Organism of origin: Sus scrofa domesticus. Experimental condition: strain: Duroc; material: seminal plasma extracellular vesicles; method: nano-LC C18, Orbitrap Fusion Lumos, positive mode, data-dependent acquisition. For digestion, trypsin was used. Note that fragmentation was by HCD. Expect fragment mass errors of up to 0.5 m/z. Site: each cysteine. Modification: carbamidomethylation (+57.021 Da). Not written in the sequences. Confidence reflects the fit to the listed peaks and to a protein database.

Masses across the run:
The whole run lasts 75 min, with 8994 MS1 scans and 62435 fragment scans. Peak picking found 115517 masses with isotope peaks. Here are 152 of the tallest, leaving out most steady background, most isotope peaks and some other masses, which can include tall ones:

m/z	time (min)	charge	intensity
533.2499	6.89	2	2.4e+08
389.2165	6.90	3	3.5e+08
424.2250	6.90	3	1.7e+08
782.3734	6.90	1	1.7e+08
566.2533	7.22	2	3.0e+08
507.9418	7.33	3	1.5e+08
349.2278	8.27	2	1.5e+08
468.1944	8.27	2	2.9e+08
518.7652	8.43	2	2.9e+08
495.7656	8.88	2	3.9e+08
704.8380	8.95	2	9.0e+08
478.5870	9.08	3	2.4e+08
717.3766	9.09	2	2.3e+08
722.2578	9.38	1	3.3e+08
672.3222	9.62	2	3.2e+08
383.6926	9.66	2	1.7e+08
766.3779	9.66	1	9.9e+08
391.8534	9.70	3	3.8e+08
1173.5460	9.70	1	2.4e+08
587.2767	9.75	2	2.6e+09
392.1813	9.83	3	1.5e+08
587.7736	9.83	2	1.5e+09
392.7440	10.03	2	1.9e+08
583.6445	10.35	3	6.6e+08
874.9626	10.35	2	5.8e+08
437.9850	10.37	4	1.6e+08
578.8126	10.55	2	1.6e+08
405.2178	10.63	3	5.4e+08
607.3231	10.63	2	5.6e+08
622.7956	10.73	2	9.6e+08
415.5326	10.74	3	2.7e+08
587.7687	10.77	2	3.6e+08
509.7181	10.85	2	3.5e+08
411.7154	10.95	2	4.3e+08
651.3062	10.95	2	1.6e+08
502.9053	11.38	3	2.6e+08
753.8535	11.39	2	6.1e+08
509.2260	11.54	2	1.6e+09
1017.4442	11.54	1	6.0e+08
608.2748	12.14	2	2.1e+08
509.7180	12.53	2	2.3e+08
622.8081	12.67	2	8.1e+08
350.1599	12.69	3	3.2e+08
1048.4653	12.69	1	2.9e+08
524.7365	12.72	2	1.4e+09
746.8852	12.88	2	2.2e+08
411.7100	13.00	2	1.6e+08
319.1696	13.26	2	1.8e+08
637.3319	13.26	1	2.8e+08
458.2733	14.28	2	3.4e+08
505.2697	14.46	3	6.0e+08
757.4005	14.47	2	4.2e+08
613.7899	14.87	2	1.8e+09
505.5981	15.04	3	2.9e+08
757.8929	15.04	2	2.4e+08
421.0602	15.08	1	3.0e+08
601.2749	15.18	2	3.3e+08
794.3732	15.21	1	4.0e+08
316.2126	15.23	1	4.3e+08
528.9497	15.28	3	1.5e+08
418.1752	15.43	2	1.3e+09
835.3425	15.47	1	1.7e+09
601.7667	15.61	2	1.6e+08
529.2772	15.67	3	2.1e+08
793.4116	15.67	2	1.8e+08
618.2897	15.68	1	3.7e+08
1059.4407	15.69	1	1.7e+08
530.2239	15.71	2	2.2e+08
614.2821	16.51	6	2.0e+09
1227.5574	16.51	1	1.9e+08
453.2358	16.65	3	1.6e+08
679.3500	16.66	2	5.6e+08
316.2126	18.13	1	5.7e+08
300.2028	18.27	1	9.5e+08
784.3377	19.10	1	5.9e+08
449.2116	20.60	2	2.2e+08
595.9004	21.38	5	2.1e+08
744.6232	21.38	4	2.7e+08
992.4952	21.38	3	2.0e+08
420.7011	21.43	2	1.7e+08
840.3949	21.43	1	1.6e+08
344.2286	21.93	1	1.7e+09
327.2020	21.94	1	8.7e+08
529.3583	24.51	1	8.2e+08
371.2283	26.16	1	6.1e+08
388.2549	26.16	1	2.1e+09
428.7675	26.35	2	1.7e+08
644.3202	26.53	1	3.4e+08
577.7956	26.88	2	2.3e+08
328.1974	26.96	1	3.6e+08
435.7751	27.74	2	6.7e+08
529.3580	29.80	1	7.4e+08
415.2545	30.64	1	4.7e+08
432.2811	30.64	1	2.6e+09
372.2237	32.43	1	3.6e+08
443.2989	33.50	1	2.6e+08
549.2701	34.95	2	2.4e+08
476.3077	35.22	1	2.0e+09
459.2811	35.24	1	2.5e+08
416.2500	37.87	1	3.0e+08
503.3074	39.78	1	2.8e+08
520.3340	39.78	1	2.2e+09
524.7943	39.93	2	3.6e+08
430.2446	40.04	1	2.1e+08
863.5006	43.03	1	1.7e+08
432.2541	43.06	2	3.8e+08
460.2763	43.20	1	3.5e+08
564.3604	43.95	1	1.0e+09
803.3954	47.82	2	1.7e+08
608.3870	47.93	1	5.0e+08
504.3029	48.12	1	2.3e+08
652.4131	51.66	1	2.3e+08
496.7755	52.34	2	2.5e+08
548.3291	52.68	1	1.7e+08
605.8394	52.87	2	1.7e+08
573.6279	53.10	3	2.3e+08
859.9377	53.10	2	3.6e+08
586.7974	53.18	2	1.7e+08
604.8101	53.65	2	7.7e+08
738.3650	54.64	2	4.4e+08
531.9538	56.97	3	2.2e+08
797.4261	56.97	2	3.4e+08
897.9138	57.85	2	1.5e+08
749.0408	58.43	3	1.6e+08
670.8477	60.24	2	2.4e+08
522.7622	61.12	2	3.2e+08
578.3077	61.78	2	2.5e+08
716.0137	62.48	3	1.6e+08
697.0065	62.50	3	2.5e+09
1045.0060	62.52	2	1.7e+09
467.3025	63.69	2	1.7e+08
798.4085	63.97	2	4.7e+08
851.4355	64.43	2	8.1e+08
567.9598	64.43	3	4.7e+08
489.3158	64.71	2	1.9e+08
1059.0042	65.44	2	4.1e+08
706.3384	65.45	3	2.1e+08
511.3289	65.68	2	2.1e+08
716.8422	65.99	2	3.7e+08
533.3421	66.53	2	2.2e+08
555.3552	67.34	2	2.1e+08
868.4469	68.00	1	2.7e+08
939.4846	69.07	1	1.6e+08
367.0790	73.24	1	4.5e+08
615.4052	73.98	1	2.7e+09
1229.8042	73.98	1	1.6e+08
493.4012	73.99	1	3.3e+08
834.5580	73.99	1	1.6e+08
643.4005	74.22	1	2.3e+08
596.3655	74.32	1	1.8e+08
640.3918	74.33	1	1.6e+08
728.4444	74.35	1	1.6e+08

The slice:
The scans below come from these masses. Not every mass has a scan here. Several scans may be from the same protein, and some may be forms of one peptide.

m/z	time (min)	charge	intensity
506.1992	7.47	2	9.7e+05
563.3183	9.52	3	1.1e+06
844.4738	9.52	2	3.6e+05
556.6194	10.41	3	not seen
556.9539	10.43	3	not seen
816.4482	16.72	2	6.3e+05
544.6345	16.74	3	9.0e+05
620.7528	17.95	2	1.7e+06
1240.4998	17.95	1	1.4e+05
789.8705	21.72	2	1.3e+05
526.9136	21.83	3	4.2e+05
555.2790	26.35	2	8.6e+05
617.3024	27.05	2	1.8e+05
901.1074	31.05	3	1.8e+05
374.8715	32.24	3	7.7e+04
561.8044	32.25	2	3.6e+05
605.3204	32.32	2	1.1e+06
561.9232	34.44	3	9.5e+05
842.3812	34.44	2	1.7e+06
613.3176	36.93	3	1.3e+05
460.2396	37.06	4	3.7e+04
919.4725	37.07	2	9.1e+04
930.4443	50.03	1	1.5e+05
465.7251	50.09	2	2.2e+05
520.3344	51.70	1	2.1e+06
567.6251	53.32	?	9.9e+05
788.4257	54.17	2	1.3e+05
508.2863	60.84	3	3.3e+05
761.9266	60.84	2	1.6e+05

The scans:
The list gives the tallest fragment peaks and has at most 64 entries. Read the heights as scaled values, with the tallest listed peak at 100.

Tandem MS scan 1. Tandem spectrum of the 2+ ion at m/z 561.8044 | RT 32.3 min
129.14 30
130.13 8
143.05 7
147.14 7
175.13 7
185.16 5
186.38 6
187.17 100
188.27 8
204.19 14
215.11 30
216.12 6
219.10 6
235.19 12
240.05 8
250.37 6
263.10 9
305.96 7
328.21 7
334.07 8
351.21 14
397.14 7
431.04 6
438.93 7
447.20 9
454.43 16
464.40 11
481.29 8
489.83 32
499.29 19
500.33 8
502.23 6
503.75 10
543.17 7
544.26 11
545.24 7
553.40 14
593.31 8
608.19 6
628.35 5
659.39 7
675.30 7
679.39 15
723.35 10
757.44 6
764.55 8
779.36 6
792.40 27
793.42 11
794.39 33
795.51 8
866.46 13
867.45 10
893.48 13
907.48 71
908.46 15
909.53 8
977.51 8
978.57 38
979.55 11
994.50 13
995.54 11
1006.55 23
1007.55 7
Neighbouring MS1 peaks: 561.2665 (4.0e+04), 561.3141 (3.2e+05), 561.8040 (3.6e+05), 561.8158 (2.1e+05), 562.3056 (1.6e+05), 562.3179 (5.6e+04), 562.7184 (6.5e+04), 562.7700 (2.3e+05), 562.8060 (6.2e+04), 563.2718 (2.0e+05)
Match: KQCLELFGK
Confidence: 99%
Ion assignments:
129.14 30 y1-H2O
130.13 8 n/a
143.05 7 n/a
147.14 7 y1
175.13 7 n/a
185.16 5 n/a
186.38 6 n/a
187.17 100 y2-NH3
188.27 8 n/a
204.19 14 y2
215.11 30 n/a
216.12 6 n/a
219.10 6 n/a
235.19 12 n/a
240.05 8 b2-NH3
250.37 6 n/a
263.10 9 n/a
305.96 7 n/a
328.21 7 n/a
334.07 8 n/a
351.21 14 y3
397.14 7 n/a
431.04 6 n/a
438.93 7 n/a
447.20 9 n/a
454.43 16 n/a
464.40 11 y4
481.29 8 n/a
489.83 32 n/a
499.29 19 n/a
500.33 8 n/a
502.23 6 n/a
503.75 10 n/a
543.17 7 n/a
544.26 11 n/a
545.24 7 n/a
553.40 14 n/a
593.31 8 y5
608.19 6 n/a
628.35 5 n/a
659.39 7 b5
675.30 7 n/a
679.39 15 n/a
723.35 10 n/a
757.44 6 n/a
764.55 8 n/a
779.36 6 n/a
792.40 27 n/a
793.42 11 n/a
794.39 33 n/a
795.51 8 n/a
866.46 13 y7
867.45 10 n/a
893.48 13 n/a
907.48 71 n/a
908.46 15 n/a
909.53 8 n/a
977.51 8 y8-NH3
978.57 38 n/a
979.55 11 n/a
994.50 13 y8
995.54 11 n/a
1006.55 23 n/a
1007.55 7 n/a

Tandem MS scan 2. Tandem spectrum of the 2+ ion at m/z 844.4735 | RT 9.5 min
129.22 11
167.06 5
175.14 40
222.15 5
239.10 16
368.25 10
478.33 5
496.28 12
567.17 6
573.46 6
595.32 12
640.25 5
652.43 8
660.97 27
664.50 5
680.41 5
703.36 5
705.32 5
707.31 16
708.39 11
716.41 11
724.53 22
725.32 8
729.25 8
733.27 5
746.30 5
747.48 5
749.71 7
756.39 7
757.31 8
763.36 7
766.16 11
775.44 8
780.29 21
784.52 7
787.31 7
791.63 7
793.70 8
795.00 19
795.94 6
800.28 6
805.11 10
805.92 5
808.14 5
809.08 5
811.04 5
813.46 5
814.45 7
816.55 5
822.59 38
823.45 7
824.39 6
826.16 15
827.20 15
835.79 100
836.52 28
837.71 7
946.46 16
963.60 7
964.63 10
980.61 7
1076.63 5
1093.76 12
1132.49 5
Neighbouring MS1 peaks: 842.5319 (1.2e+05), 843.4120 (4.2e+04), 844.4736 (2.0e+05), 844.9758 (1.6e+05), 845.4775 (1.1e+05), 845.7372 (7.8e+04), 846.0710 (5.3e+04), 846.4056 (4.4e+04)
Match: THEQVLKQPAPQRR
Confidence: 99%
Ion assignments:
129.22 11 n/a
167.06 5 n/a
175.14 40 y1
222.15 5 b2-NH3
239.10 16 b2
368.25 10 b3
478.33 5 b4-H2O
496.28 12 b4
567.17 6 n/a
573.46 6 n/a
595.32 12 b5
640.25 5 n/a
652.43 8 n/a
660.97 27 y11++
664.50 5 n/a
680.41 5 a6
703.36 5 n/a
705.32 5 n/a
707.31 16 n/a
708.39 11 b6
716.41 11 n/a
724.53 22 y6
725.32 8 n/a
729.25 8 n/a
733.27 5 n/a
746.30 5 n/a
747.48 5 n/a
749.71 7 n/a
756.39 7 n/a
757.31 8 n/a
763.36 7 n/a
766.16 11 n/a
775.44 8 n/a
780.29 21 n/a
784.52 7 n/a
787.31 7 n/a
791.63 7 n/a
793.70 8 n/a
795.00 19 n/a
795.94 6 n/a
800.28 6 n/a
805.11 10 n/a
805.92 5 n/a
808.14 5 n/a
809.08 5 n/a
811.04 5 n/a
813.46 5 n/a
814.45 7 n/a
816.55 5 n/a
822.59 38 n/a
823.45 7 n/a
824.39 6 n/a
826.16 15 n/a
827.20 15 n/a
835.79 100 parent-H2O++
836.52 28 b7
837.71 7 b7 13C
946.46 16 n/a
963.60 7 y8-NH3
964.63 10 b8
980.61 7 y8
1076.63 5 y9-NH3
1093.76 12 y9
1132.49 5 n/a

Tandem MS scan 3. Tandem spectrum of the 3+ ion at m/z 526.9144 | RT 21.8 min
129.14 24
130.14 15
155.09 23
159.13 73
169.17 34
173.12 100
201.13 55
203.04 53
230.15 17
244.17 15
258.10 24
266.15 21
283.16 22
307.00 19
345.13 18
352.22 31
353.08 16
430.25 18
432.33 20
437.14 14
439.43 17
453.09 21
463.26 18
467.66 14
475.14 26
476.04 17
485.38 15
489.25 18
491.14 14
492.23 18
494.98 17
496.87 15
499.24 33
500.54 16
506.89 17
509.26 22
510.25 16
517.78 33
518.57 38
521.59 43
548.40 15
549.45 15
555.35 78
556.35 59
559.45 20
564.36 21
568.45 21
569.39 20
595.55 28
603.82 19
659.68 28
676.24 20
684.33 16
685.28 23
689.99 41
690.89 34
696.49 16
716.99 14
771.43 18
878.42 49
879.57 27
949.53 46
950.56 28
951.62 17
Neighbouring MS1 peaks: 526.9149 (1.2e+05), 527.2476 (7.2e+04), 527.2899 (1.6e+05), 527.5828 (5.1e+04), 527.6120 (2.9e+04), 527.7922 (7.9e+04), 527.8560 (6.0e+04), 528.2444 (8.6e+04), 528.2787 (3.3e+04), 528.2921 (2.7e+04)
Match: AEGDAWASDQKLCK
Confidence: 99%
Ion assignments:
129.14 24 y1-H2O
130.14 15 n/a
155.09 23 n/a
159.13 73 imm(W)
169.17 34 n/a
173.12 100 a2
201.13 55 b2
203.04 53 n/a
230.15 17 a3
244.17 15 n/a
258.10 24 b3
266.15 21 n/a
283.16 22 n/a
307.00 19 y2
345.13 18 n/a
352.22 31 n/a
353.08 16 n/a
430.25 18 n/a
432.33 20 n/a
437.14 14 n/a
439.43 17 n/a
453.09 21 n/a
463.26 18 n/a
467.66 14 n/a
475.14 26 y8++
476.04 17 n/a
485.38 15 n/a
489.25 18 n/a
491.14 14 n/a
492.23 18 n/a
494.98 17 n/a
496.87 15 n/a
499.24 33 n/a
500.54 16 n/a
506.89 17 n/a
509.26 22 n/a
510.25 16 n/a
517.78 33 n/a
518.57 38 n/a
521.59 43 n/a
548.40 15 y4
549.45 15 n/a
555.35 78 n/a
556.35 59 n/a
559.45 20 n/a
564.36 21 n/a
568.45 21 y9++
569.39 20 n/a
595.55 28 n/a
603.82 19 y10++
659.68 28 n/a
676.24 20 y5
684.33 16 n/a
685.28 23 n/a
689.99 41 y12++
690.89 34 n/a
696.49 16 n/a
716.99 14 b13++
771.43 18 n/a
878.42 49 y7
879.57 27 y7 13C
949.53 46 y8
950.56 28 y8 13C
951.62 17 n/a

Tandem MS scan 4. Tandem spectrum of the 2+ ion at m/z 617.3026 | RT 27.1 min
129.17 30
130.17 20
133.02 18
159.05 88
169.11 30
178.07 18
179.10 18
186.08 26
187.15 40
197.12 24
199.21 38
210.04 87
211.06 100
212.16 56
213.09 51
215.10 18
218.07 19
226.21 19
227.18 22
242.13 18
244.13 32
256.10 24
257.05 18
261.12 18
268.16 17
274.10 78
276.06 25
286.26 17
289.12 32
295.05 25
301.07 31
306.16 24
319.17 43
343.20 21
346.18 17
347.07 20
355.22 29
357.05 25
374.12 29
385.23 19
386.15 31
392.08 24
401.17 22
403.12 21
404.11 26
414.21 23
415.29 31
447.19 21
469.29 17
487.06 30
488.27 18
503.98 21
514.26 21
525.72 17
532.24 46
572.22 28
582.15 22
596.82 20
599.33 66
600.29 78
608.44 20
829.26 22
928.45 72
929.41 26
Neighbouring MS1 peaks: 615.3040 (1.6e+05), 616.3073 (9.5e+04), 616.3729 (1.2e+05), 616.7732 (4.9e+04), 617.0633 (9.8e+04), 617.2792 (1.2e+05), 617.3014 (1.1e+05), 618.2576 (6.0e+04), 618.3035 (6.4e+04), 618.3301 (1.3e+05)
Match: not identified

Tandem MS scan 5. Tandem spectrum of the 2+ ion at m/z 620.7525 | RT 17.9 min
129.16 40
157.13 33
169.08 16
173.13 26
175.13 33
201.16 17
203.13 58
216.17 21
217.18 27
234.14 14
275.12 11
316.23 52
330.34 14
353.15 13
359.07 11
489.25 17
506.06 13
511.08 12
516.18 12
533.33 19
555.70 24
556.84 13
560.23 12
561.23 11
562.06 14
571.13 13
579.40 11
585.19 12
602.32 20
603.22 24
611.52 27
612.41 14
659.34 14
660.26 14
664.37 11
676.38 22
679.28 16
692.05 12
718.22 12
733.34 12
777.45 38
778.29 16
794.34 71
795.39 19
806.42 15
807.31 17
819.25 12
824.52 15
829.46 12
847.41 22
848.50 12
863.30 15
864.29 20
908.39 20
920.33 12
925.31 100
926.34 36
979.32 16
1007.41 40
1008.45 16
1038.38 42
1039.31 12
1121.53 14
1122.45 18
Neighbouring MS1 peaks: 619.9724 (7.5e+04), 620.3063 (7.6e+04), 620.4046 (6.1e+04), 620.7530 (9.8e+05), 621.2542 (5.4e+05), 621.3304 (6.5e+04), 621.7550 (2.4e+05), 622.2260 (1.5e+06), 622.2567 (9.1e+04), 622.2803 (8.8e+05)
Match: SDLMDRECNT
Confidence: 99%
Ion assignments:
129.16 40 n/a
157.13 33 n/a
169.08 16 n/a
173.13 26 n/a
175.13 33 a2
201.16 17 n/a
203.13 58 b2
216.17 21 y2-H2O
217.18 27 n/a
234.14 14 y2
275.12 11 n/a
316.23 52 b3
330.34 14 n/a
353.15 13 n/a
359.07 11 n/a
489.25 17 n/a
506.06 13 n/a
511.08 12 n/a
516.18 12 n/a
533.33 19 n/a
555.70 24 n/a
556.84 13 n/a
560.23 12 n/a
561.23 11 n/a
562.06 14 n/a
571.13 13 n/a
579.40 11 n/a
585.19 12 n/a
602.32 20 n/a
603.22 24 n/a
611.52 27 n/a
612.41 14 n/a
659.34 14 n/a
660.26 14 n/a
664.37 11 n/a
676.38 22 n/a
679.28 16 y5
692.05 12 n/a
718.22 12 b6
733.34 12 n/a
777.45 38 n/a
778.29 16 n/a
794.34 71 y6
795.39 19 y6 13C
806.42 15 n/a
807.31 17 n/a
819.25 12 n/a
824.52 15 n/a
829.46 12 b7-H2O
847.41 22 b7
848.50 12 b7 13C
863.30 15 n/a
864.29 20 n/a
908.39 20 y7-NH3
920.33 12 n/a
925.31 100 y7
926.34 36 y7 13C
979.32 16 n/a
1007.41 40 b8
1008.45 16 b8 13C
1038.38 42 y8
1039.31 12 y8 13C
1121.53 14 b9
1122.45 18 n/a

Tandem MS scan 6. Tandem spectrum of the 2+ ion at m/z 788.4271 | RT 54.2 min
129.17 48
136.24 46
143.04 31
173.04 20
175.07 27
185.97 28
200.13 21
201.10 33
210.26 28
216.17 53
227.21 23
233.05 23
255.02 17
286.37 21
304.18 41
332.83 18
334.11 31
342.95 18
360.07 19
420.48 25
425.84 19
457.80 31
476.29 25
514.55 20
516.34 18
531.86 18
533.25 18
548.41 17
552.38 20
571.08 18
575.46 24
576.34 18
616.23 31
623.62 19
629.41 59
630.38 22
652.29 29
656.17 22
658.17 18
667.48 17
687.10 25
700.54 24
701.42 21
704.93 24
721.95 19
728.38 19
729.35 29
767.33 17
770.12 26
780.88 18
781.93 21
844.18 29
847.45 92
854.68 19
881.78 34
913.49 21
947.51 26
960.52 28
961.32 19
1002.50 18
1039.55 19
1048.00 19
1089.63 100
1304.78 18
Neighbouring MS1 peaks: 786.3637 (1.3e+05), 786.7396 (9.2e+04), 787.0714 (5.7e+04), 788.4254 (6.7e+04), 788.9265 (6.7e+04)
Match: SAISKEIFAPLDER
Confidence: 99%
Ion assignments:
129.17 48 n/a
136.24 46 n/a
143.04 31 n/a
173.04 20 n/a
175.07 27 y1
185.97 28 n/a
200.13 21 n/a
201.10 33 n/a
210.26 28 n/a
216.17 53 n/a
227.21 23 n/a
233.05 23 n/a
255.02 17 n/a
286.37 21 n/a
304.18 41 y2
332.83 18 n/a
334.11 31 n/a
342.95 18 n/a
360.07 19 n/a
420.48 25 n/a
425.84 19 n/a
457.80 31 n/a
476.29 25 n/a
514.55 20 n/a
516.34 18 n/a
531.86 18 n/a
533.25 18 n/a
548.41 17 n/a
552.38 20 n/a
571.08 18 n/a
575.46 24 n/a
576.34 18 n/a
616.23 31 b6
623.62 19 n/a
629.41 59 y5
630.38 22 y5 13C
652.29 29 n/a
656.17 22 n/a
658.17 18 n/a
667.48 17 n/a
687.10 25 n/a
700.54 24 y6 or y12-H2O++
701.42 21 n/a
704.93 24 n/a
721.95 19 n/a
728.38 19 n/a
729.35 29 b7
767.33 17 n/a
770.12 26 n/a
780.88 18 n/a
781.93 21 n/a
844.18 29 n/a
847.45 92 y7
854.68 19 n/a
881.78 34 n/a
913.49 21 n/a
947.51 26 b9
960.52 28 y8
961.32 19 n/a
1002.50 18 n/a
1039.55 19 n/a
1048.00 19 n/a
1089.63 100 y9
1304.78 18 y11

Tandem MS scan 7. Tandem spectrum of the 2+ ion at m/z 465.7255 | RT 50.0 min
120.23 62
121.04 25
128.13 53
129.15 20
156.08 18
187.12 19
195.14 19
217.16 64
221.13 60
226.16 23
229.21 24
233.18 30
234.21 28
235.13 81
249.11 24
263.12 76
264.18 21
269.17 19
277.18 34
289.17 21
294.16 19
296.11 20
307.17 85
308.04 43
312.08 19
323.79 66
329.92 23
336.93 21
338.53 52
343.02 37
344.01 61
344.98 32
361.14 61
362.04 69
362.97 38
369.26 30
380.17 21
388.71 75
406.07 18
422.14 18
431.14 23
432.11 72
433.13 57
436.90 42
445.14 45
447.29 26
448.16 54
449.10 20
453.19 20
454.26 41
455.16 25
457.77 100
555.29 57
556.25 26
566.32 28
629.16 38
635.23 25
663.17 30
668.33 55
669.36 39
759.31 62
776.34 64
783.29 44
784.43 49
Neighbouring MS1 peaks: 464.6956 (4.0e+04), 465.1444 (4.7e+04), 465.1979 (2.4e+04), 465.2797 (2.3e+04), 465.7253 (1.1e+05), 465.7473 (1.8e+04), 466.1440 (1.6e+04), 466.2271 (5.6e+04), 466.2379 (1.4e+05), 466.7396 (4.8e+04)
Match: FDLTFCK
Confidence: 99%
Ion assignments:
120.23 62 n/a
121.04 25 n/a
128.13 53 n/a
129.15 20 n/a
156.08 18 n/a
187.12 19 n/a
195.14 19 n/a
217.16 64 n/a
221.13 60 n/a
226.16 23 n/a
229.21 24 n/a
233.18 30 n/a
234.21 28 n/a
235.13 81 a2
249.11 24 n/a
263.12 76 b2
264.18 21 n/a
269.17 19 n/a
277.18 34 n/a
289.17 21 y2-H2O
294.16 19 n/a
296.11 20 n/a
307.17 85 y2
308.04 43 n/a
312.08 19 n/a
323.79 66 n/a
329.92 23 n/a
336.93 21 n/a
338.53 52 n/a
343.02 37 n/a
344.01 61 n/a
344.98 32 n/a
361.14 61 n/a
362.04 69 n/a
362.97 38 n/a
369.26 30 n/a
380.17 21 n/a
388.71 75 n/a
406.07 18 n/a
422.14 18 n/a
431.14 23 n/a
432.11 72 n/a
433.13 57 n/a
436.90 42 n/a
445.14 45 n/a
447.29 26 n/a
448.16 54 n/a
449.10 20 n/a
453.19 20 n/a
454.26 41 y3
455.16 25 n/a
457.77 100 n/a
555.29 57 y4
556.25 26 y4 13C
566.32 28 n/a
629.16 38 n/a
635.23 25 n/a
663.17 30 n/a
668.33 55 y5
669.36 39 n/a
759.31 62 n/a
776.34 64 n/a
783.29 44 y6
784.43 49 b6

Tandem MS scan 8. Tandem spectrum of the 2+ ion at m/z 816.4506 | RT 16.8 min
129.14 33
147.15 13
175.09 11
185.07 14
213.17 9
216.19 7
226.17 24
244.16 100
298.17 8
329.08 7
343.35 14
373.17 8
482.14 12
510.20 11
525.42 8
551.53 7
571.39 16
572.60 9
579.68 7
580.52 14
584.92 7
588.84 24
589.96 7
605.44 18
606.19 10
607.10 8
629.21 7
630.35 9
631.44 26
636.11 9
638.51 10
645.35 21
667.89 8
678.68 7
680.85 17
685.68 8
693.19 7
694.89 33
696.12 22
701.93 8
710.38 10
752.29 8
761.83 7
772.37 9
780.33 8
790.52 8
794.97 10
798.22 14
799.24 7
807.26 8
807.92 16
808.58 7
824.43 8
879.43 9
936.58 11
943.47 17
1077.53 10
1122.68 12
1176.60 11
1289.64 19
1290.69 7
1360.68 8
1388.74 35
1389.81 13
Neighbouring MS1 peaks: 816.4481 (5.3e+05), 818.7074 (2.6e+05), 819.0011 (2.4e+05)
Match: LVCHWKHSQIVPK
Confidence: 99%
Ion assignments:
129.14 33 y1-H2O
147.15 13 y1
175.09 11 n/a
185.07 14 a2
213.17 9 b2
216.19 7 n/a
226.17 24 y2-H2O
244.16 100 y2
298.17 8 n/a
329.08 7 n/a
343.35 14 y3
373.17 8 b3
482.14 12 n/a
510.20 11 b4
525.42 8 n/a
551.53 7 n/a
571.39 16 n/a
572.60 9 n/a
579.68 7 n/a
580.52 14 n/a
584.92 7 n/a
588.84 24 b9++
589.96 7 n/a
605.44 18 n/a
606.19 10 n/a
607.10 8 n/a
629.21 7 n/a
630.35 9 y10++
631.44 26 n/a
636.11 9 n/a
638.51 10 n/a
645.35 21 b10++
667.89 8 n/a
678.68 7 n/a
680.85 17 n/a
685.68 8 n/a
693.19 7 n/a
694.89 33 b11++
696.12 22 n/a
701.93 8 n/a
710.38 10 y11++
752.29 8 n/a
761.83 7 n/a
772.37 9 n/a
780.33 8 n/a
790.52 8 y7-H2O
794.97 10 n/a
798.22 14 n/a
799.24 7 n/a
807.26 8 n/a
807.92 16 n/a
808.58 7 y7
824.43 8 b6
879.43 9 n/a
936.58 11 y8
943.47 17 b7-H2O
1077.53 10 n/a
1122.68 12 y9
1176.60 11 b9
1289.64 19 b10
1290.69 7 b10 13C
1360.68 8 a11
1388.74 35 b11
1389.81 13 b11 13C

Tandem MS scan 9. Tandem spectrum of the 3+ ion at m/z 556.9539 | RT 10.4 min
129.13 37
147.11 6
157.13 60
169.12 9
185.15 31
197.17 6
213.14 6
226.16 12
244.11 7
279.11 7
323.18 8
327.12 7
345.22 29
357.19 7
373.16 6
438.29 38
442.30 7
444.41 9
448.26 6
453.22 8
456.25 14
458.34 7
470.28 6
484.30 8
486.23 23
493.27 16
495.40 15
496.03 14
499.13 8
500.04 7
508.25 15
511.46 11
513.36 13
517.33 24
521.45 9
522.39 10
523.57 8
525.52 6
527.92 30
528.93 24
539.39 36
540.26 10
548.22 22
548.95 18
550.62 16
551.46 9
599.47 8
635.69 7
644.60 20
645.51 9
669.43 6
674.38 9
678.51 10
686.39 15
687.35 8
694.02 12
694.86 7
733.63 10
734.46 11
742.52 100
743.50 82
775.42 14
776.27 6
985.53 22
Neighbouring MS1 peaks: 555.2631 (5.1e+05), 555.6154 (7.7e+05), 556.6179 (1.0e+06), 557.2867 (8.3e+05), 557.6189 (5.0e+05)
Match: SPPVACELKGGKCHK at M+1
Confidence: 99%
Ion assignments:
129.13 37 y1-H2O
147.11 6 y1
157.13 60 a2
169.12 9 n/a
185.15 31 b2
197.17 6 n/a
213.14 6 n/a
226.16 12 n/a
244.11 7 n/a
279.11 7 n/a
323.18 8 n/a
327.12 7 n/a
345.22 29 n/a
357.19 7 n/a
373.16 6 n/a
438.29 38 n/a
442.30 7 n/a
444.41 9 y3
448.26 6 n/a
453.22 8 n/a
456.25 14 n/a
458.34 7 n/a
470.28 6 n/a
484.30 8 n/a
486.23 23 n/a
493.27 16 n/a
495.40 15 y13+++
496.03 14 n/a
499.13 8 n/a
500.04 7 n/a
508.25 15 b14+++
511.46 11 b10-H2O++
513.36 13 n/a
517.33 24 n/a
521.45 9 n/a
522.39 10 n/a
523.57 8 n/a
525.52 6 n/a
527.92 30 y14+++
528.93 24 n/a
539.39 36 n/a
540.26 10 n/a
548.22 22 n/a
548.95 18 b11++
550.62 16 parent-H2O+++
551.46 9 n/a
599.47 8 n/a
635.69 7 n/a
644.60 20 y11++
645.51 9 n/a
669.43 6 y6-NH3
674.38 9 n/a
678.51 10 n/a
686.39 15 y6
687.35 8 y6 13C
694.02 12 y12++
694.86 7 n/a
733.63 10 n/a
734.46 11 n/a
742.52 100 y13++
743.50 82 n/a
775.42 14 n/a
776.27 6 n/a
985.53 22 n/a

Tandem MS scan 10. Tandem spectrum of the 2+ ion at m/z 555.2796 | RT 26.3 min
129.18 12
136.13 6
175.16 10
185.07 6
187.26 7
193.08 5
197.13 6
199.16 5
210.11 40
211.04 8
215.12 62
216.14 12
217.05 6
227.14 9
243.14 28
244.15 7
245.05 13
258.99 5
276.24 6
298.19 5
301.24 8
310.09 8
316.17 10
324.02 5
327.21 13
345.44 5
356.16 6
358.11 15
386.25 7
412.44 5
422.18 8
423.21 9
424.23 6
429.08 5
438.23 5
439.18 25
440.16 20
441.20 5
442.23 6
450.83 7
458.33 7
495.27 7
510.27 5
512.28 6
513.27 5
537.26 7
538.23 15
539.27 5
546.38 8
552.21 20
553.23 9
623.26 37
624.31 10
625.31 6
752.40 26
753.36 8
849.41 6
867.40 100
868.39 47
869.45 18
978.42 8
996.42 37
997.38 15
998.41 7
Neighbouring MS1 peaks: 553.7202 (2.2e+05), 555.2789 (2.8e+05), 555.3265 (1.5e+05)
Match: LEDEALYTR
Confidence: 99%
Ion assignments:
129.18 12 n/a
136.13 6 imm(Y)
175.16 10 y1
185.07 6 n/a
187.26 7 n/a
193.08 5 n/a
197.13 6 n/a
199.16 5 n/a
210.11 40 n/a
211.04 8 n/a
215.12 62 a2
216.14 12 n/a
217.05 6 n/a
227.14 9 n/a
243.14 28 b2
244.15 7 n/a
245.05 13 n/a
258.99 5 n/a
276.24 6 y2
298.19 5 n/a
301.24 8 n/a
310.09 8 n/a
316.17 10 n/a
324.02 5 n/a
327.21 13 n/a
345.44 5 n/a
356.16 6 n/a
358.11 15 b3
386.25 7 n/a
412.44 5 n/a
422.18 8 y3-NH3
423.21 9 n/a
424.23 6 n/a
429.08 5 n/a
438.23 5 n/a
439.18 25 y3
440.16 20 n/a
441.20 5 n/a
442.23 6 n/a
450.83 7 n/a
458.33 7 n/a
495.27 7 n/a
510.27 5 n/a
512.28 6 n/a
513.27 5 n/a
537.26 7 n/a
538.23 15 n/a
539.27 5 n/a
546.38 8 parent-H2O++
552.21 20 y4
553.23 9 y4 13C
623.26 37 y5
624.31 10 y5 13C
625.31 6 n/a
752.40 26 y6
753.36 8 y6 13C
849.41 6 y7-H2O
867.40 100 y7
868.39 47 y7 13C
869.45 18 n/a
978.42 8 y8-H2O
996.42 37 y8
997.38 15 y8 13C
998.41 7 n/a

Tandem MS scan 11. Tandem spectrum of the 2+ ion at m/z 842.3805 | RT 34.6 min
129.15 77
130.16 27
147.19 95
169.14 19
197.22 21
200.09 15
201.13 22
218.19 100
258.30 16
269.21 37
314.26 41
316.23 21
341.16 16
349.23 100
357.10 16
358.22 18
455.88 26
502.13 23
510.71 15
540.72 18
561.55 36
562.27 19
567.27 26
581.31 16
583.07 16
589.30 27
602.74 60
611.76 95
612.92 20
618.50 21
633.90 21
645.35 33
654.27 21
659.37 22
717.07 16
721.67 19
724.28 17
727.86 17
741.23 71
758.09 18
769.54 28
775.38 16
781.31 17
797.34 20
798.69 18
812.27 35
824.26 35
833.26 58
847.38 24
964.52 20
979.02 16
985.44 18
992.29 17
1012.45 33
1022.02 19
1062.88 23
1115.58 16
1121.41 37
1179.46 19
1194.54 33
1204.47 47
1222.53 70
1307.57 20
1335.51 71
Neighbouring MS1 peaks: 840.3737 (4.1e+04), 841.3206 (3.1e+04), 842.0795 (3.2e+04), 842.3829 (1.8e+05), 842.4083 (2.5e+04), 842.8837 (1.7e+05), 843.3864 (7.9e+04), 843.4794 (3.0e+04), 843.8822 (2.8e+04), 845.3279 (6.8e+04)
Compared with scan 5, this peptide measures about 443.26 Da heavier. The peaks in common include that scan's b3, b7 and b9.
Match: SDLMDRECNTLMAK
Confidence: 99%
Ion assignments:
129.15 77 y1-H2O
130.16 27 n/a
147.19 95 y1
169.14 19 n/a
197.22 21 n/a
200.09 15 y2-H2O
201.13 22 y2-NH3
218.19 100 y2
258.30 16 n/a
269.21 37 n/a
314.26 41 n/a
316.23 21 b3
341.16 16 n/a
349.23 100 y3
357.10 16 n/a
358.22 18 n/a
455.88 26 n/a
502.13 23 n/a
510.71 15 n/a
540.72 18 n/a
561.55 36 b9++ or y9++
562.27 19 b5
567.27 26 n/a
581.31 16 n/a
583.07 16 n/a
589.30 27 n/a
602.74 60 n/a
611.76 95 b10++
612.92 20 n/a
618.50 21 n/a
633.90 21 n/a
645.35 33 n/a
654.27 21 n/a
659.37 22 y6-H2O
717.07 16 n/a
721.67 19 n/a
724.28 17 n/a
727.86 17 n/a
741.23 71 y12++
758.09 18 n/a
769.54 28 b13++
775.38 16 n/a
781.31 17 n/a
797.34 20 n/a
798.69 18 n/a
812.27 35 n/a
824.26 35 n/a
833.26 58 parent-H2O++
847.38 24 b7
964.52 20 n/a
979.02 16 n/a
985.44 18 n/a
992.29 17 n/a
1012.45 33 n/a
1022.02 19 n/a
1062.88 23 n/a
1115.58 16 n/a
1121.41 37 b9
1179.46 19 n/a
1194.54 33 n/a
1204.47 47 b10-H2O
1222.53 70 b10
1307.57 20 a11
1335.51 71 b11

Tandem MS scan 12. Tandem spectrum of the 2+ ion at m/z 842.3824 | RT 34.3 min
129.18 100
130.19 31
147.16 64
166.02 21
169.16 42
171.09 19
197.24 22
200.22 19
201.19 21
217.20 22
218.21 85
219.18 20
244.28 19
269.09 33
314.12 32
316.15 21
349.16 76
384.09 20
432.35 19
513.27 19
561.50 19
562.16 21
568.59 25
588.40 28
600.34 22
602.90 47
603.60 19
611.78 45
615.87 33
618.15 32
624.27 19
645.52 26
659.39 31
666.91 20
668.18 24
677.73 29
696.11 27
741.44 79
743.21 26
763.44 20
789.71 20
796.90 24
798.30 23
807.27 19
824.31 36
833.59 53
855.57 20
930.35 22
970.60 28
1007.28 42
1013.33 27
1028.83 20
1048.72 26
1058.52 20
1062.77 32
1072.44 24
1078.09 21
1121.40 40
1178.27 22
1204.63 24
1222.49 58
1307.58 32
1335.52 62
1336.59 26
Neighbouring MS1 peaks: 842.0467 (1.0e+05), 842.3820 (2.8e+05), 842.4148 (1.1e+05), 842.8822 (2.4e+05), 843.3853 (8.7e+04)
The same precursor as scan 11 and at about the same time. Shared peaks include that scan's b9, b10, b10++, b11, y1, y2, y3 and y12++.
Match: SDLMDRECNTLMAK
Confidence: 99%
Ion assignments:
129.18 100 y1-H2O
130.19 31 n/a
147.16 64 y1
166.02 21 n/a
169.16 42 n/a
171.09 19 n/a
197.24 22 n/a
200.22 19 y2-H2O
201.19 21 y2-NH3
217.20 22 n/a
218.21 85 y2
219.18 20 n/a
244.28 19 n/a
269.09 33 n/a
314.12 32 n/a
316.15 21 b3
349.16 76 y3
384.09 20 n/a
432.35 19 n/a
513.27 19 n/a
561.50 19 n/a
562.16 21 b5
568.59 25 n/a
588.40 28 n/a
600.34 22 n/a
602.90 47 n/a
603.60 19 n/a
611.78 45 b10++
615.87 33 n/a
618.15 32 n/a
624.27 19 n/a
645.52 26 n/a
659.39 31 y6-H2O or b11-H2O++
666.91 20 n/a
668.18 24 n/a
677.73 29 n/a
696.11 27 n/a
741.44 79 y12++
743.21 26 n/a
763.44 20 n/a
789.71 20 n/a
796.90 24 n/a
798.30 23 n/a
807.27 19 n/a
824.31 36 n/a
833.59 53 parent-H2O++
855.57 20 n/a
930.35 22 n/a
970.60 28 n/a
1007.28 42 b8
1013.33 27 n/a
1028.83 20 n/a
1048.72 26 n/a
1058.52 20 n/a
1062.77 32 n/a
1072.44 24 n/a
1078.09 21 n/a
1121.40 40 b9
1178.27 22 n/a
1204.63 24 n/a
1222.49 58 b10
1307.58 32 n/a
1335.52 62 b11
1336.59 26 b11 13C

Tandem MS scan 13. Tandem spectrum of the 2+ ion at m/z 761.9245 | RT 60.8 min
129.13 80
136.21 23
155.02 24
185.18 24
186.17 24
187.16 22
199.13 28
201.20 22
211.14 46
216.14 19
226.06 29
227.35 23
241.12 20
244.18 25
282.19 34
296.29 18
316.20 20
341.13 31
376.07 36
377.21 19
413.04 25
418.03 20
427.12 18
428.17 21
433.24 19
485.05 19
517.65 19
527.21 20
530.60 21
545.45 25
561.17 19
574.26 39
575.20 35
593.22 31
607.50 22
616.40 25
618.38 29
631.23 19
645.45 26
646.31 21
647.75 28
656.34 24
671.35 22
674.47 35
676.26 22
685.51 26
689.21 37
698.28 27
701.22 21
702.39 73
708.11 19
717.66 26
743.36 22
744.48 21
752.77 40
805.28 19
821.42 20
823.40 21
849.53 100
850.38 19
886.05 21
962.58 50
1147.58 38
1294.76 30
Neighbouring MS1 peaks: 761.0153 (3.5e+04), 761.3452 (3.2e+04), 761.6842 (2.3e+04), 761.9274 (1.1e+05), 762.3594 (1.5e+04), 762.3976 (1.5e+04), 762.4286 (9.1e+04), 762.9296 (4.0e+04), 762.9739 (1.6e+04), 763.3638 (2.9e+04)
Match: [Acetyl]-SVFGKLFGAGGGKAGK
Confidence: 99%
Ion assignments:
129.13 80 y1-H2O
136.21 23 n/a
155.02 24 n/a
185.18 24 n/a
186.17 24 n/a
187.16 22 n/a
199.13 28 n/a
201.20 22 a2
211.14 46 b2-H2O
216.14 19 n/a
226.06 29 n/a
227.35 23 n/a
241.12 20 n/a
244.18 25 n/a
282.19 34 n/a
296.29 18 n/a
316.20 20 n/a
341.13 31 n/a
376.07 36 b3
377.21 19 n/a
413.04 25 n/a
418.03 20 n/a
427.12 18 n/a
428.17 21 n/a
433.24 19 b4
485.05 19 n/a
517.65 19 n/a
527.21 20 n/a
530.60 21 n/a
545.45 25 n/a
561.17 19 n/a
574.26 39 y7 or y13++
575.20 35 n/a
593.22 31 n/a
607.50 22 n/a
616.40 25 n/a
618.38 29 n/a
631.23 19 n/a
645.45 26 y8
646.31 21 n/a
647.75 28 n/a
656.34 24 b6-H2O
671.35 22 n/a
674.47 35 b6
676.26 22 n/a
685.51 26 n/a
689.21 37 n/a
698.28 27 n/a
701.22 21 n/a
702.39 73 y9
708.11 19 n/a
717.66 26 n/a
743.36 22 n/a
744.48 21 n/a
752.77 40 parent-H2O++
805.28 19 n/a
821.42 20 b7
823.40 21 n/a
849.53 100 y10
850.38 19 y10 13C
886.05 21 n/a
962.58 50 y11
1147.58 38 y13
1294.76 30 y14

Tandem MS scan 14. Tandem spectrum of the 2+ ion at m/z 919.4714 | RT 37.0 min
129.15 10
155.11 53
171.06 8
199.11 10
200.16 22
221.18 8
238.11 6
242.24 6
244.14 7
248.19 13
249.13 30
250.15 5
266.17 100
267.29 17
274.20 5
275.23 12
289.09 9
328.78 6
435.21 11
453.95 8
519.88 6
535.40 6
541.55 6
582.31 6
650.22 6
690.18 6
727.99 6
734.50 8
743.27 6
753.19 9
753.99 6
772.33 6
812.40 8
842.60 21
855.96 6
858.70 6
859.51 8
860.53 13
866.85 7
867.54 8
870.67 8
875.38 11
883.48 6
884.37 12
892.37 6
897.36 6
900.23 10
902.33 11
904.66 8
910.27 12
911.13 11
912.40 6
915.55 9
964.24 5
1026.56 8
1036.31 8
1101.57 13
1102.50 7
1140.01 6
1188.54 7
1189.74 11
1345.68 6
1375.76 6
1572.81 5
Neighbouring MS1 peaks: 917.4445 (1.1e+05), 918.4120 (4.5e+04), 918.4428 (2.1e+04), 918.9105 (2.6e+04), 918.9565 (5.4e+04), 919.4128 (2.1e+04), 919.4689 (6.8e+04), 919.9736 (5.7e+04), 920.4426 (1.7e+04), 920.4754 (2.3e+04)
Match: HQPTWSPEVVELCKK
Confidence: 90%
Ion assignments:
129.15 10 y1-H2O
155.11 53 n/a
171.06 8 n/a
199.11 10 n/a
200.16 22 n/a
221.18 8 n/a
238.11 6 a2
242.24 6 n/a
244.14 7 n/a
248.19 13 b2-H2O
249.13 30 b2-NH3
250.15 5 n/a
266.17 100 b2
267.29 17 n/a
274.20 5 n/a
275.23 12 y2
289.09 9 n/a
328.78 6 n/a
435.21 11 y3
453.95 8 n/a
519.88 6 n/a
535.40 6 n/a
541.55 6 n/a
582.31 6 n/a
650.22 6 b5
690.18 6 n/a
727.99 6 n/a
734.50 8 n/a
743.27 6 n/a
753.19 9 n/a
753.99 6 n/a
772.33 6 n/a
812.40 8 n/a
842.60 21 n/a
855.96 6 n/a
858.70 6 n/a
859.51 8 n/a
860.53 13 n/a
866.85 7 n/a
867.54 8 n/a
870.67 8 n/a
875.38 11 y7
883.48 6 n/a
884.37 12 n/a
892.37 6 n/a
897.36 6 n/a
900.23 10 n/a
902.33 11 n/a
904.66 8 n/a
910.27 12 parent-H2O++
911.13 11 n/a
912.40 6 n/a
915.55 9 n/a
964.24 5 n/a
1026.56 8 n/a
1036.31 8 n/a
1101.57 13 y9
1102.50 7 y9 13C
1140.01 6 n/a
1188.54 7 y10
1189.74 11 n/a
1345.68 6 n/a
1375.76 6 a12
1572.81 5 y13

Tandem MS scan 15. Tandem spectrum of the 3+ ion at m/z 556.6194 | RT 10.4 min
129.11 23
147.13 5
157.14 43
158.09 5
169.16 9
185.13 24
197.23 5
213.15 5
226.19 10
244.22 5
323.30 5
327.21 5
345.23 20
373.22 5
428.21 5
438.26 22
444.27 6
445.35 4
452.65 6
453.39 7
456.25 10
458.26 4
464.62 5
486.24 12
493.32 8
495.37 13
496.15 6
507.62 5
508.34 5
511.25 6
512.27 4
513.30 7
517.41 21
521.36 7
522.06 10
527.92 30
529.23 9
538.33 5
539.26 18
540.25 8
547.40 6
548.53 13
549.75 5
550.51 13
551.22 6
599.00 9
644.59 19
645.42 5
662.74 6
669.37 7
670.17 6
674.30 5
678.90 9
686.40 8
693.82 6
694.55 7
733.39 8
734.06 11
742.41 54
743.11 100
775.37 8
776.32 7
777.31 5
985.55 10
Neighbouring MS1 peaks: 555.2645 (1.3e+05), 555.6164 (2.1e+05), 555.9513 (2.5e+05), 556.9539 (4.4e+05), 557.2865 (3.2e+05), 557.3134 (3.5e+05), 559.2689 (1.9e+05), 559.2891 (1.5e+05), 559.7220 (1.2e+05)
Match: SPPVACELKGGKCHK
Confidence: 99%
Ion assignments:
129.11 23 y1-H2O
147.13 5 y1
157.14 43 a2
158.09 5 n/a
169.16 9 n/a
185.13 24 b2
197.23 5 n/a
213.15 5 n/a
226.19 10 n/a
244.22 5 n/a
323.30 5 n/a
327.21 5 n/a
345.23 20 n/a
373.22 5 n/a
428.21 5 n/a
438.26 22 n/a
444.27 6 y3
445.35 4 n/a
452.65 6 n/a
453.39 7 n/a
456.25 10 n/a
458.26 4 n/a
464.62 5 n/a
486.24 12 n/a
493.32 8 n/a
495.37 13 y13+++
496.15 6 n/a
507.62 5 n/a
508.34 5 n/a
511.25 6 n/a
512.27 4 n/a
513.30 7 n/a
517.41 21 n/a
521.36 7 n/a
522.06 10 n/a
527.92 30 y14+++
529.23 9 y9++
538.33 5 n/a
539.26 18 n/a
540.25 8 n/a
547.40 6 n/a
548.53 13 n/a
549.75 5 n/a
550.51 13 n/a
551.22 6 n/a
599.00 9 n/a
644.59 19 y11++
645.42 5 n/a
662.74 6 n/a
669.37 7 y6-NH3
670.17 6 n/a
674.30 5 n/a
678.90 9 n/a
686.40 8 y6
693.82 6 y12++
694.55 7 n/a
733.39 8 n/a
734.06 11 n/a
742.41 54 y13++
743.11 100 n/a
775.37 8 n/a
776.32 7 n/a
777.31 5 n/a
985.55 10 n/a

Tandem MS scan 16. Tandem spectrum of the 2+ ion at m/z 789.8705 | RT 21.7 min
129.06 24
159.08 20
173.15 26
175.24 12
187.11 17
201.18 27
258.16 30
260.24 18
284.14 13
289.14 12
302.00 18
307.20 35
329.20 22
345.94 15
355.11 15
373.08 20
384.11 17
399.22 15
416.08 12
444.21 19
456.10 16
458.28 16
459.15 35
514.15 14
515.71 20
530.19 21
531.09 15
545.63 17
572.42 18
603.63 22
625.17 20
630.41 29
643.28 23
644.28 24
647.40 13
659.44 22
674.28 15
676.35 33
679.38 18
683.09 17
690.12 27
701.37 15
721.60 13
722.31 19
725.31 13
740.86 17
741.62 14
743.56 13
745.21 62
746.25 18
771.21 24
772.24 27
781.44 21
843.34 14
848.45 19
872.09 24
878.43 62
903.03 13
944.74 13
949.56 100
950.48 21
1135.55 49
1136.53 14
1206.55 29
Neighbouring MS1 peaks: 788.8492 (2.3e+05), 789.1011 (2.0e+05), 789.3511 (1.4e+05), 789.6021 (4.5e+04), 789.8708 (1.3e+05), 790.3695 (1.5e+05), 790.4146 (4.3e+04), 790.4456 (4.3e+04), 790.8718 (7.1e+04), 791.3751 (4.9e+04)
Same neutral mass as scan 3, in a different charge state and at about the same time. Shared peaks include that scan's b2, b3, y2, y5, y7, y8 and y12++.
Match: AEGDAWASDQKLCK
Confidence: 99%
Ion assignments:
129.06 24 y1-H2O
159.08 20 imm(W)
173.15 26 a2
175.24 12 n/a
187.11 17 n/a
201.18 27 b2
258.16 30 b3
260.24 18 n/a
284.14 13 n/a
289.14 12 y2-H2O
302.00 18 n/a
307.20 35 y2
329.20 22 n/a
345.94 15 n/a
355.11 15 b4-H2O
373.08 20 b4
384.11 17 n/a
399.22 15 n/a
416.08 12 a5
444.21 19 b5
456.10 16 n/a
458.28 16 n/a
459.15 35 n/a
514.15 14 n/a
515.71 20 n/a
530.19 21 n/a
531.09 15 n/a
545.63 17 n/a
572.42 18 n/a
603.63 22 n/a
625.17 20 n/a
630.41 29 b6
643.28 23 n/a
644.28 24 n/a
647.40 13 n/a
659.44 22 y5-NH3
674.28 15 n/a
676.35 33 y5
679.38 18 n/a
683.09 17 n/a
690.12 27 y12++
701.37 15 b7
721.60 13 n/a
722.31 19 n/a
725.31 13 n/a
740.86 17 n/a
741.62 14 n/a
743.56 13 n/a
745.21 62 n/a
746.25 18 n/a
771.21 24 n/a
772.24 27 n/a
781.44 21 n/a
843.34 14 n/a
848.45 19 n/a
872.09 24 n/a
878.43 62 y7
903.03 13 n/a
944.74 13 n/a
949.56 100 y8
950.48 21 y8 13C
1135.55 49 y9
1136.53 14 y9 13C
1206.55 29 y10

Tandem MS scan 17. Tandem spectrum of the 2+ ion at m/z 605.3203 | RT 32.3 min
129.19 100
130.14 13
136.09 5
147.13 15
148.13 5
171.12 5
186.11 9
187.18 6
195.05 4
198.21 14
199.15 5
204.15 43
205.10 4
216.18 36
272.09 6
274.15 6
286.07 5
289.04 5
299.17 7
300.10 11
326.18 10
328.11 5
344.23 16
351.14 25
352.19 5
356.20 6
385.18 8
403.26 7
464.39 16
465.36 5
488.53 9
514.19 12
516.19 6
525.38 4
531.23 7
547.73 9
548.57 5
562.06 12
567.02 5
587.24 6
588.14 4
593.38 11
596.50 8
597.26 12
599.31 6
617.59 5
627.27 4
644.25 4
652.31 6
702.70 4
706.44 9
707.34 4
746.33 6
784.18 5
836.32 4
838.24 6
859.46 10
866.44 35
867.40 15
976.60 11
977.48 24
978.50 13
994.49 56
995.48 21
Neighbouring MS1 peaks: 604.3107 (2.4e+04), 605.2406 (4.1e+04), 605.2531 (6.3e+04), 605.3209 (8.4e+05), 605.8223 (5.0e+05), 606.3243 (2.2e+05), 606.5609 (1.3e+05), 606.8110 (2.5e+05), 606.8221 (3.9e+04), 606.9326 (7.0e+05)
Compared with scan 1, the neutral mass is about 87.03 Da heavier. Shared peaks include scan 1's y1, y2, y3, y4, y5, y7 and y8. Moved by the same mass: that scan's b5 to 746.33 (b6 here).
Match: SKQCLELFGK
Confidence: 99%
Ion assignments:
129.19 100 y1-H2O
130.14 13 n/a
136.09 5 n/a
147.13 15 y1
148.13 5 n/a
171.12 5 n/a
186.11 9 y2-H2O
187.18 6 n/a
195.05 4 n/a
198.21 14 b2-H2O
199.15 5 n/a
204.15 43 y2
205.10 4 n/a
216.18 36 b2
272.09 6 n/a
274.15 6 n/a
286.07 5 n/a
289.04 5 n/a
299.17 7 n/a
300.10 11 n/a
326.18 10 b3-H2O
328.11 5 n/a
344.23 16 b3
351.14 25 y3
352.19 5 y3 13C
356.20 6 n/a
385.18 8 n/a
403.26 7 n/a
464.39 16 y4
465.36 5 y4 13C
488.53 9 n/a
514.19 12 n/a
516.19 6 n/a
525.38 4 n/a
531.23 7 n/a
547.73 9 n/a
548.57 5 n/a
562.06 12 y9++
567.02 5 n/a
587.24 6 n/a
588.14 4 n/a
593.38 11 y5
596.50 8 parent-H2O++
597.26 12 n/a
599.31 6 b5-H2O
617.59 5 n/a
627.27 4 n/a
644.25 4 n/a
652.31 6 n/a
702.70 4 n/a
706.44 9 y6
707.34 4 y6 13C
746.33 6 b6
784.18 5 n/a
836.32 4 n/a
838.24 6 n/a
859.46 10 b7
866.44 35 y7
867.40 15 y7 13C
976.60 11 y8-H2O
977.48 24 y8-NH3
978.50 13 y8-NH3 13C
994.49 56 y8
995.48 21 y8 13C

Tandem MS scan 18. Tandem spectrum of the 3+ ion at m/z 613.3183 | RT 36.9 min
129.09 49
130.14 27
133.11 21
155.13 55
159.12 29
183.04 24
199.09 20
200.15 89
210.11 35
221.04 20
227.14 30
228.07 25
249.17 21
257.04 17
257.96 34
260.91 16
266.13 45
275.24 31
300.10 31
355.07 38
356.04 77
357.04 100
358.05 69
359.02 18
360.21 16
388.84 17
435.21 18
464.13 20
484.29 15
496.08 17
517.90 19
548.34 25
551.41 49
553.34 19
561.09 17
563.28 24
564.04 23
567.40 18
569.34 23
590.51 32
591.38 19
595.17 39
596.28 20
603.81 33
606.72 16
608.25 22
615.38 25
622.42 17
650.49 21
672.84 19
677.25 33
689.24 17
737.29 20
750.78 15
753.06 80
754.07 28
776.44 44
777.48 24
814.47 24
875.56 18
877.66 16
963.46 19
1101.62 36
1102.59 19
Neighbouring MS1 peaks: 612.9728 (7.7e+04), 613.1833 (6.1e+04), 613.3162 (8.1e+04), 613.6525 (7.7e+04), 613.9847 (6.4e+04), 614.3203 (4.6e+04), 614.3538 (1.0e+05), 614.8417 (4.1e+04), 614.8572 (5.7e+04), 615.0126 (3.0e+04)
The same neutral mass as scan 14, at another charge and at about the same time. Shared peaks include scan 14's b2, y2, y3, y7 and y9.
Match: HQPTWSPEVVELCKK
Confidence: 99%
Ion assignments:
129.09 49 y1-H2O
130.14 27 n/a
133.11 21 n/a
155.13 55 n/a
159.12 29 imm(W)
183.04 24 n/a
199.09 20 n/a
200.15 89 n/a
210.11 35 n/a
221.04 20 n/a
227.14 30 n/a
228.07 25 n/a
249.17 21 b2-NH3
257.04 17 n/a
257.96 34 n/a
260.91 16 n/a
266.13 45 b2
275.24 31 y2
300.10 31 n/a
355.07 38 n/a
356.04 77 n/a
357.04 100 n/a
358.05 69 n/a
359.02 18 n/a
360.21 16 n/a
388.84 17 y6++
435.21 18 y3
464.13 20 b4
484.29 15 n/a
496.08 17 n/a
517.90 19 n/a
548.34 25 y4
551.41 49 y9++
553.34 19 n/a
561.09 17 n/a
563.28 24 n/a
564.04 23 n/a
567.40 18 n/a
569.34 23 n/a
590.51 32 n/a
591.38 19 n/a
595.17 39 y10++
596.28 20 n/a
603.81 33 n/a
606.72 16 n/a
608.25 22 n/a
615.38 25 n/a
622.42 17 n/a
650.49 21 n/a
672.84 19 n/a
677.25 33 y5
689.24 17 n/a
737.29 20 b6
750.78 15 n/a
753.06 80 n/a
754.07 28 n/a
776.44 44 y6
777.48 24 y6 13C
814.47 24 n/a
875.56 18 y7
877.66 16 n/a
963.46 19 b8
1101.62 36 y9
1102.59 19 y9 13C

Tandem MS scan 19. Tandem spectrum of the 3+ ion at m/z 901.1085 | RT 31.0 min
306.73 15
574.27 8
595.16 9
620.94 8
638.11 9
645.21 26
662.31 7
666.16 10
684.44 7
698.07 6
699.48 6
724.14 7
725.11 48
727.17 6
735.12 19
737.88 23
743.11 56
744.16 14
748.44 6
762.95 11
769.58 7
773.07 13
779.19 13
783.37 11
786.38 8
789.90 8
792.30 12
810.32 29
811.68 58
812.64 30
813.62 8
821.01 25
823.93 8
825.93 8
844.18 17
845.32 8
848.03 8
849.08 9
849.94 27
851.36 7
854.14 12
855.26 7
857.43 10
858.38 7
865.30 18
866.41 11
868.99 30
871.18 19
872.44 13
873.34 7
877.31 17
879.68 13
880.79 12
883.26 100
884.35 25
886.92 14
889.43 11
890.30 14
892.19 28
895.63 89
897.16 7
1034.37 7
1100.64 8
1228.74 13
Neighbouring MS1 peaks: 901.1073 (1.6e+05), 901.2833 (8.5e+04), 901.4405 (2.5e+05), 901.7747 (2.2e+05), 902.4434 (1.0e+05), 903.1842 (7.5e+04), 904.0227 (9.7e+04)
Match: unassigned

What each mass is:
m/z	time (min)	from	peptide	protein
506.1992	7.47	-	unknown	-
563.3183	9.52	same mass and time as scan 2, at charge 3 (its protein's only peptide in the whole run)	THEQVLKQPAPQRR	Uncharacterized protein (A0A8D0S2V6) (rests on one peptide)
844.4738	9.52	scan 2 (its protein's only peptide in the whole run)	THEQVLKQPAPQRR	Uncharacterized protein (A0A8D0S2V6) (rests on one peptide)
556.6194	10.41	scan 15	SPPVACELKGGKCHK	RNASE10
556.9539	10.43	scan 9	SPPVACELKGGKCHK at M+1	RNASE10
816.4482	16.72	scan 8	LVCHWKHSQIVPK	ADAM3a (A5A4F6)
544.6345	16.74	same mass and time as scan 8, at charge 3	LVCHWKHSQIVPK	ADAM3a (A5A4F6)
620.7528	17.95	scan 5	SDLMDRECNT	RNASE10
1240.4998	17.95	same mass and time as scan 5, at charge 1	SDLMDRECNT	RNASE10
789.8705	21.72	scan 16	AEGDAWASDQKLCK	EGF
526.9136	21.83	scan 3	AEGDAWASDQKLCK	EGF
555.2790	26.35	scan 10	LEDEALYTR	ADA
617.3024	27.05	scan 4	unknown	-
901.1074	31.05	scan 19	unknown	-
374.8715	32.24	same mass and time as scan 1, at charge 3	KQCLELFGK	ADAM3a (A5A4F6)
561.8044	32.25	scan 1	KQCLELFGK	ADAM3a (A5A4F6)
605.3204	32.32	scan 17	SKQCLELFGK	ADAM3a (A5A4F6)
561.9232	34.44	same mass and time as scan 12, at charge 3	SDLMDRECNTLMAK	RNASE10
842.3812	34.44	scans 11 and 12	SDLMDRECNTLMAK	RNASE10
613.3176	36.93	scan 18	HQPTWSPEVVELCKK	ADA
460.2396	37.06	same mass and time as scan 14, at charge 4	HQPTWSPEVVELCKK	ADA
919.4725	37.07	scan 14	HQPTWSPEVVELCKK	ADA
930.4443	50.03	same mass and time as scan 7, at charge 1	FDLTFCK	RNASE10
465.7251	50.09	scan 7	FDLTFCK	RNASE10
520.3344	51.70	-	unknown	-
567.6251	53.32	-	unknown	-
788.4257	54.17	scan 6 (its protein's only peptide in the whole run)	SAISKEIFAPLDER	STXBP6 (rests on one peptide)
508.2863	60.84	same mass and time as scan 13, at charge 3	[Acetyl]-SVFGKLFGAGGGKAGK	CHMP4B
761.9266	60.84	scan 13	[Acetyl]-SVFGKLFGAGGGKAGK	CHMP4B

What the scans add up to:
- Scans 1, 8 and 17: 3 peptides of ADAM3a (A5A4F6). These scans cover residues 503-512 and 550-562 of its 744 residues.
- Scans 5, 7, 9, 11, 12 and 15: 4 peptides of Inactive ribonuclease-like protein 10 (RNASE10, Q8SPJ0). These scans cover residues 109-122, 151-165 and 170-176 of its 213 residues.
- Scans 10, 14 and 18: 2 peptides of Adenosine deaminase (ADA, A0A0B8RW47). These scans cover residues 157-171 and 243-251 of its 363 residues.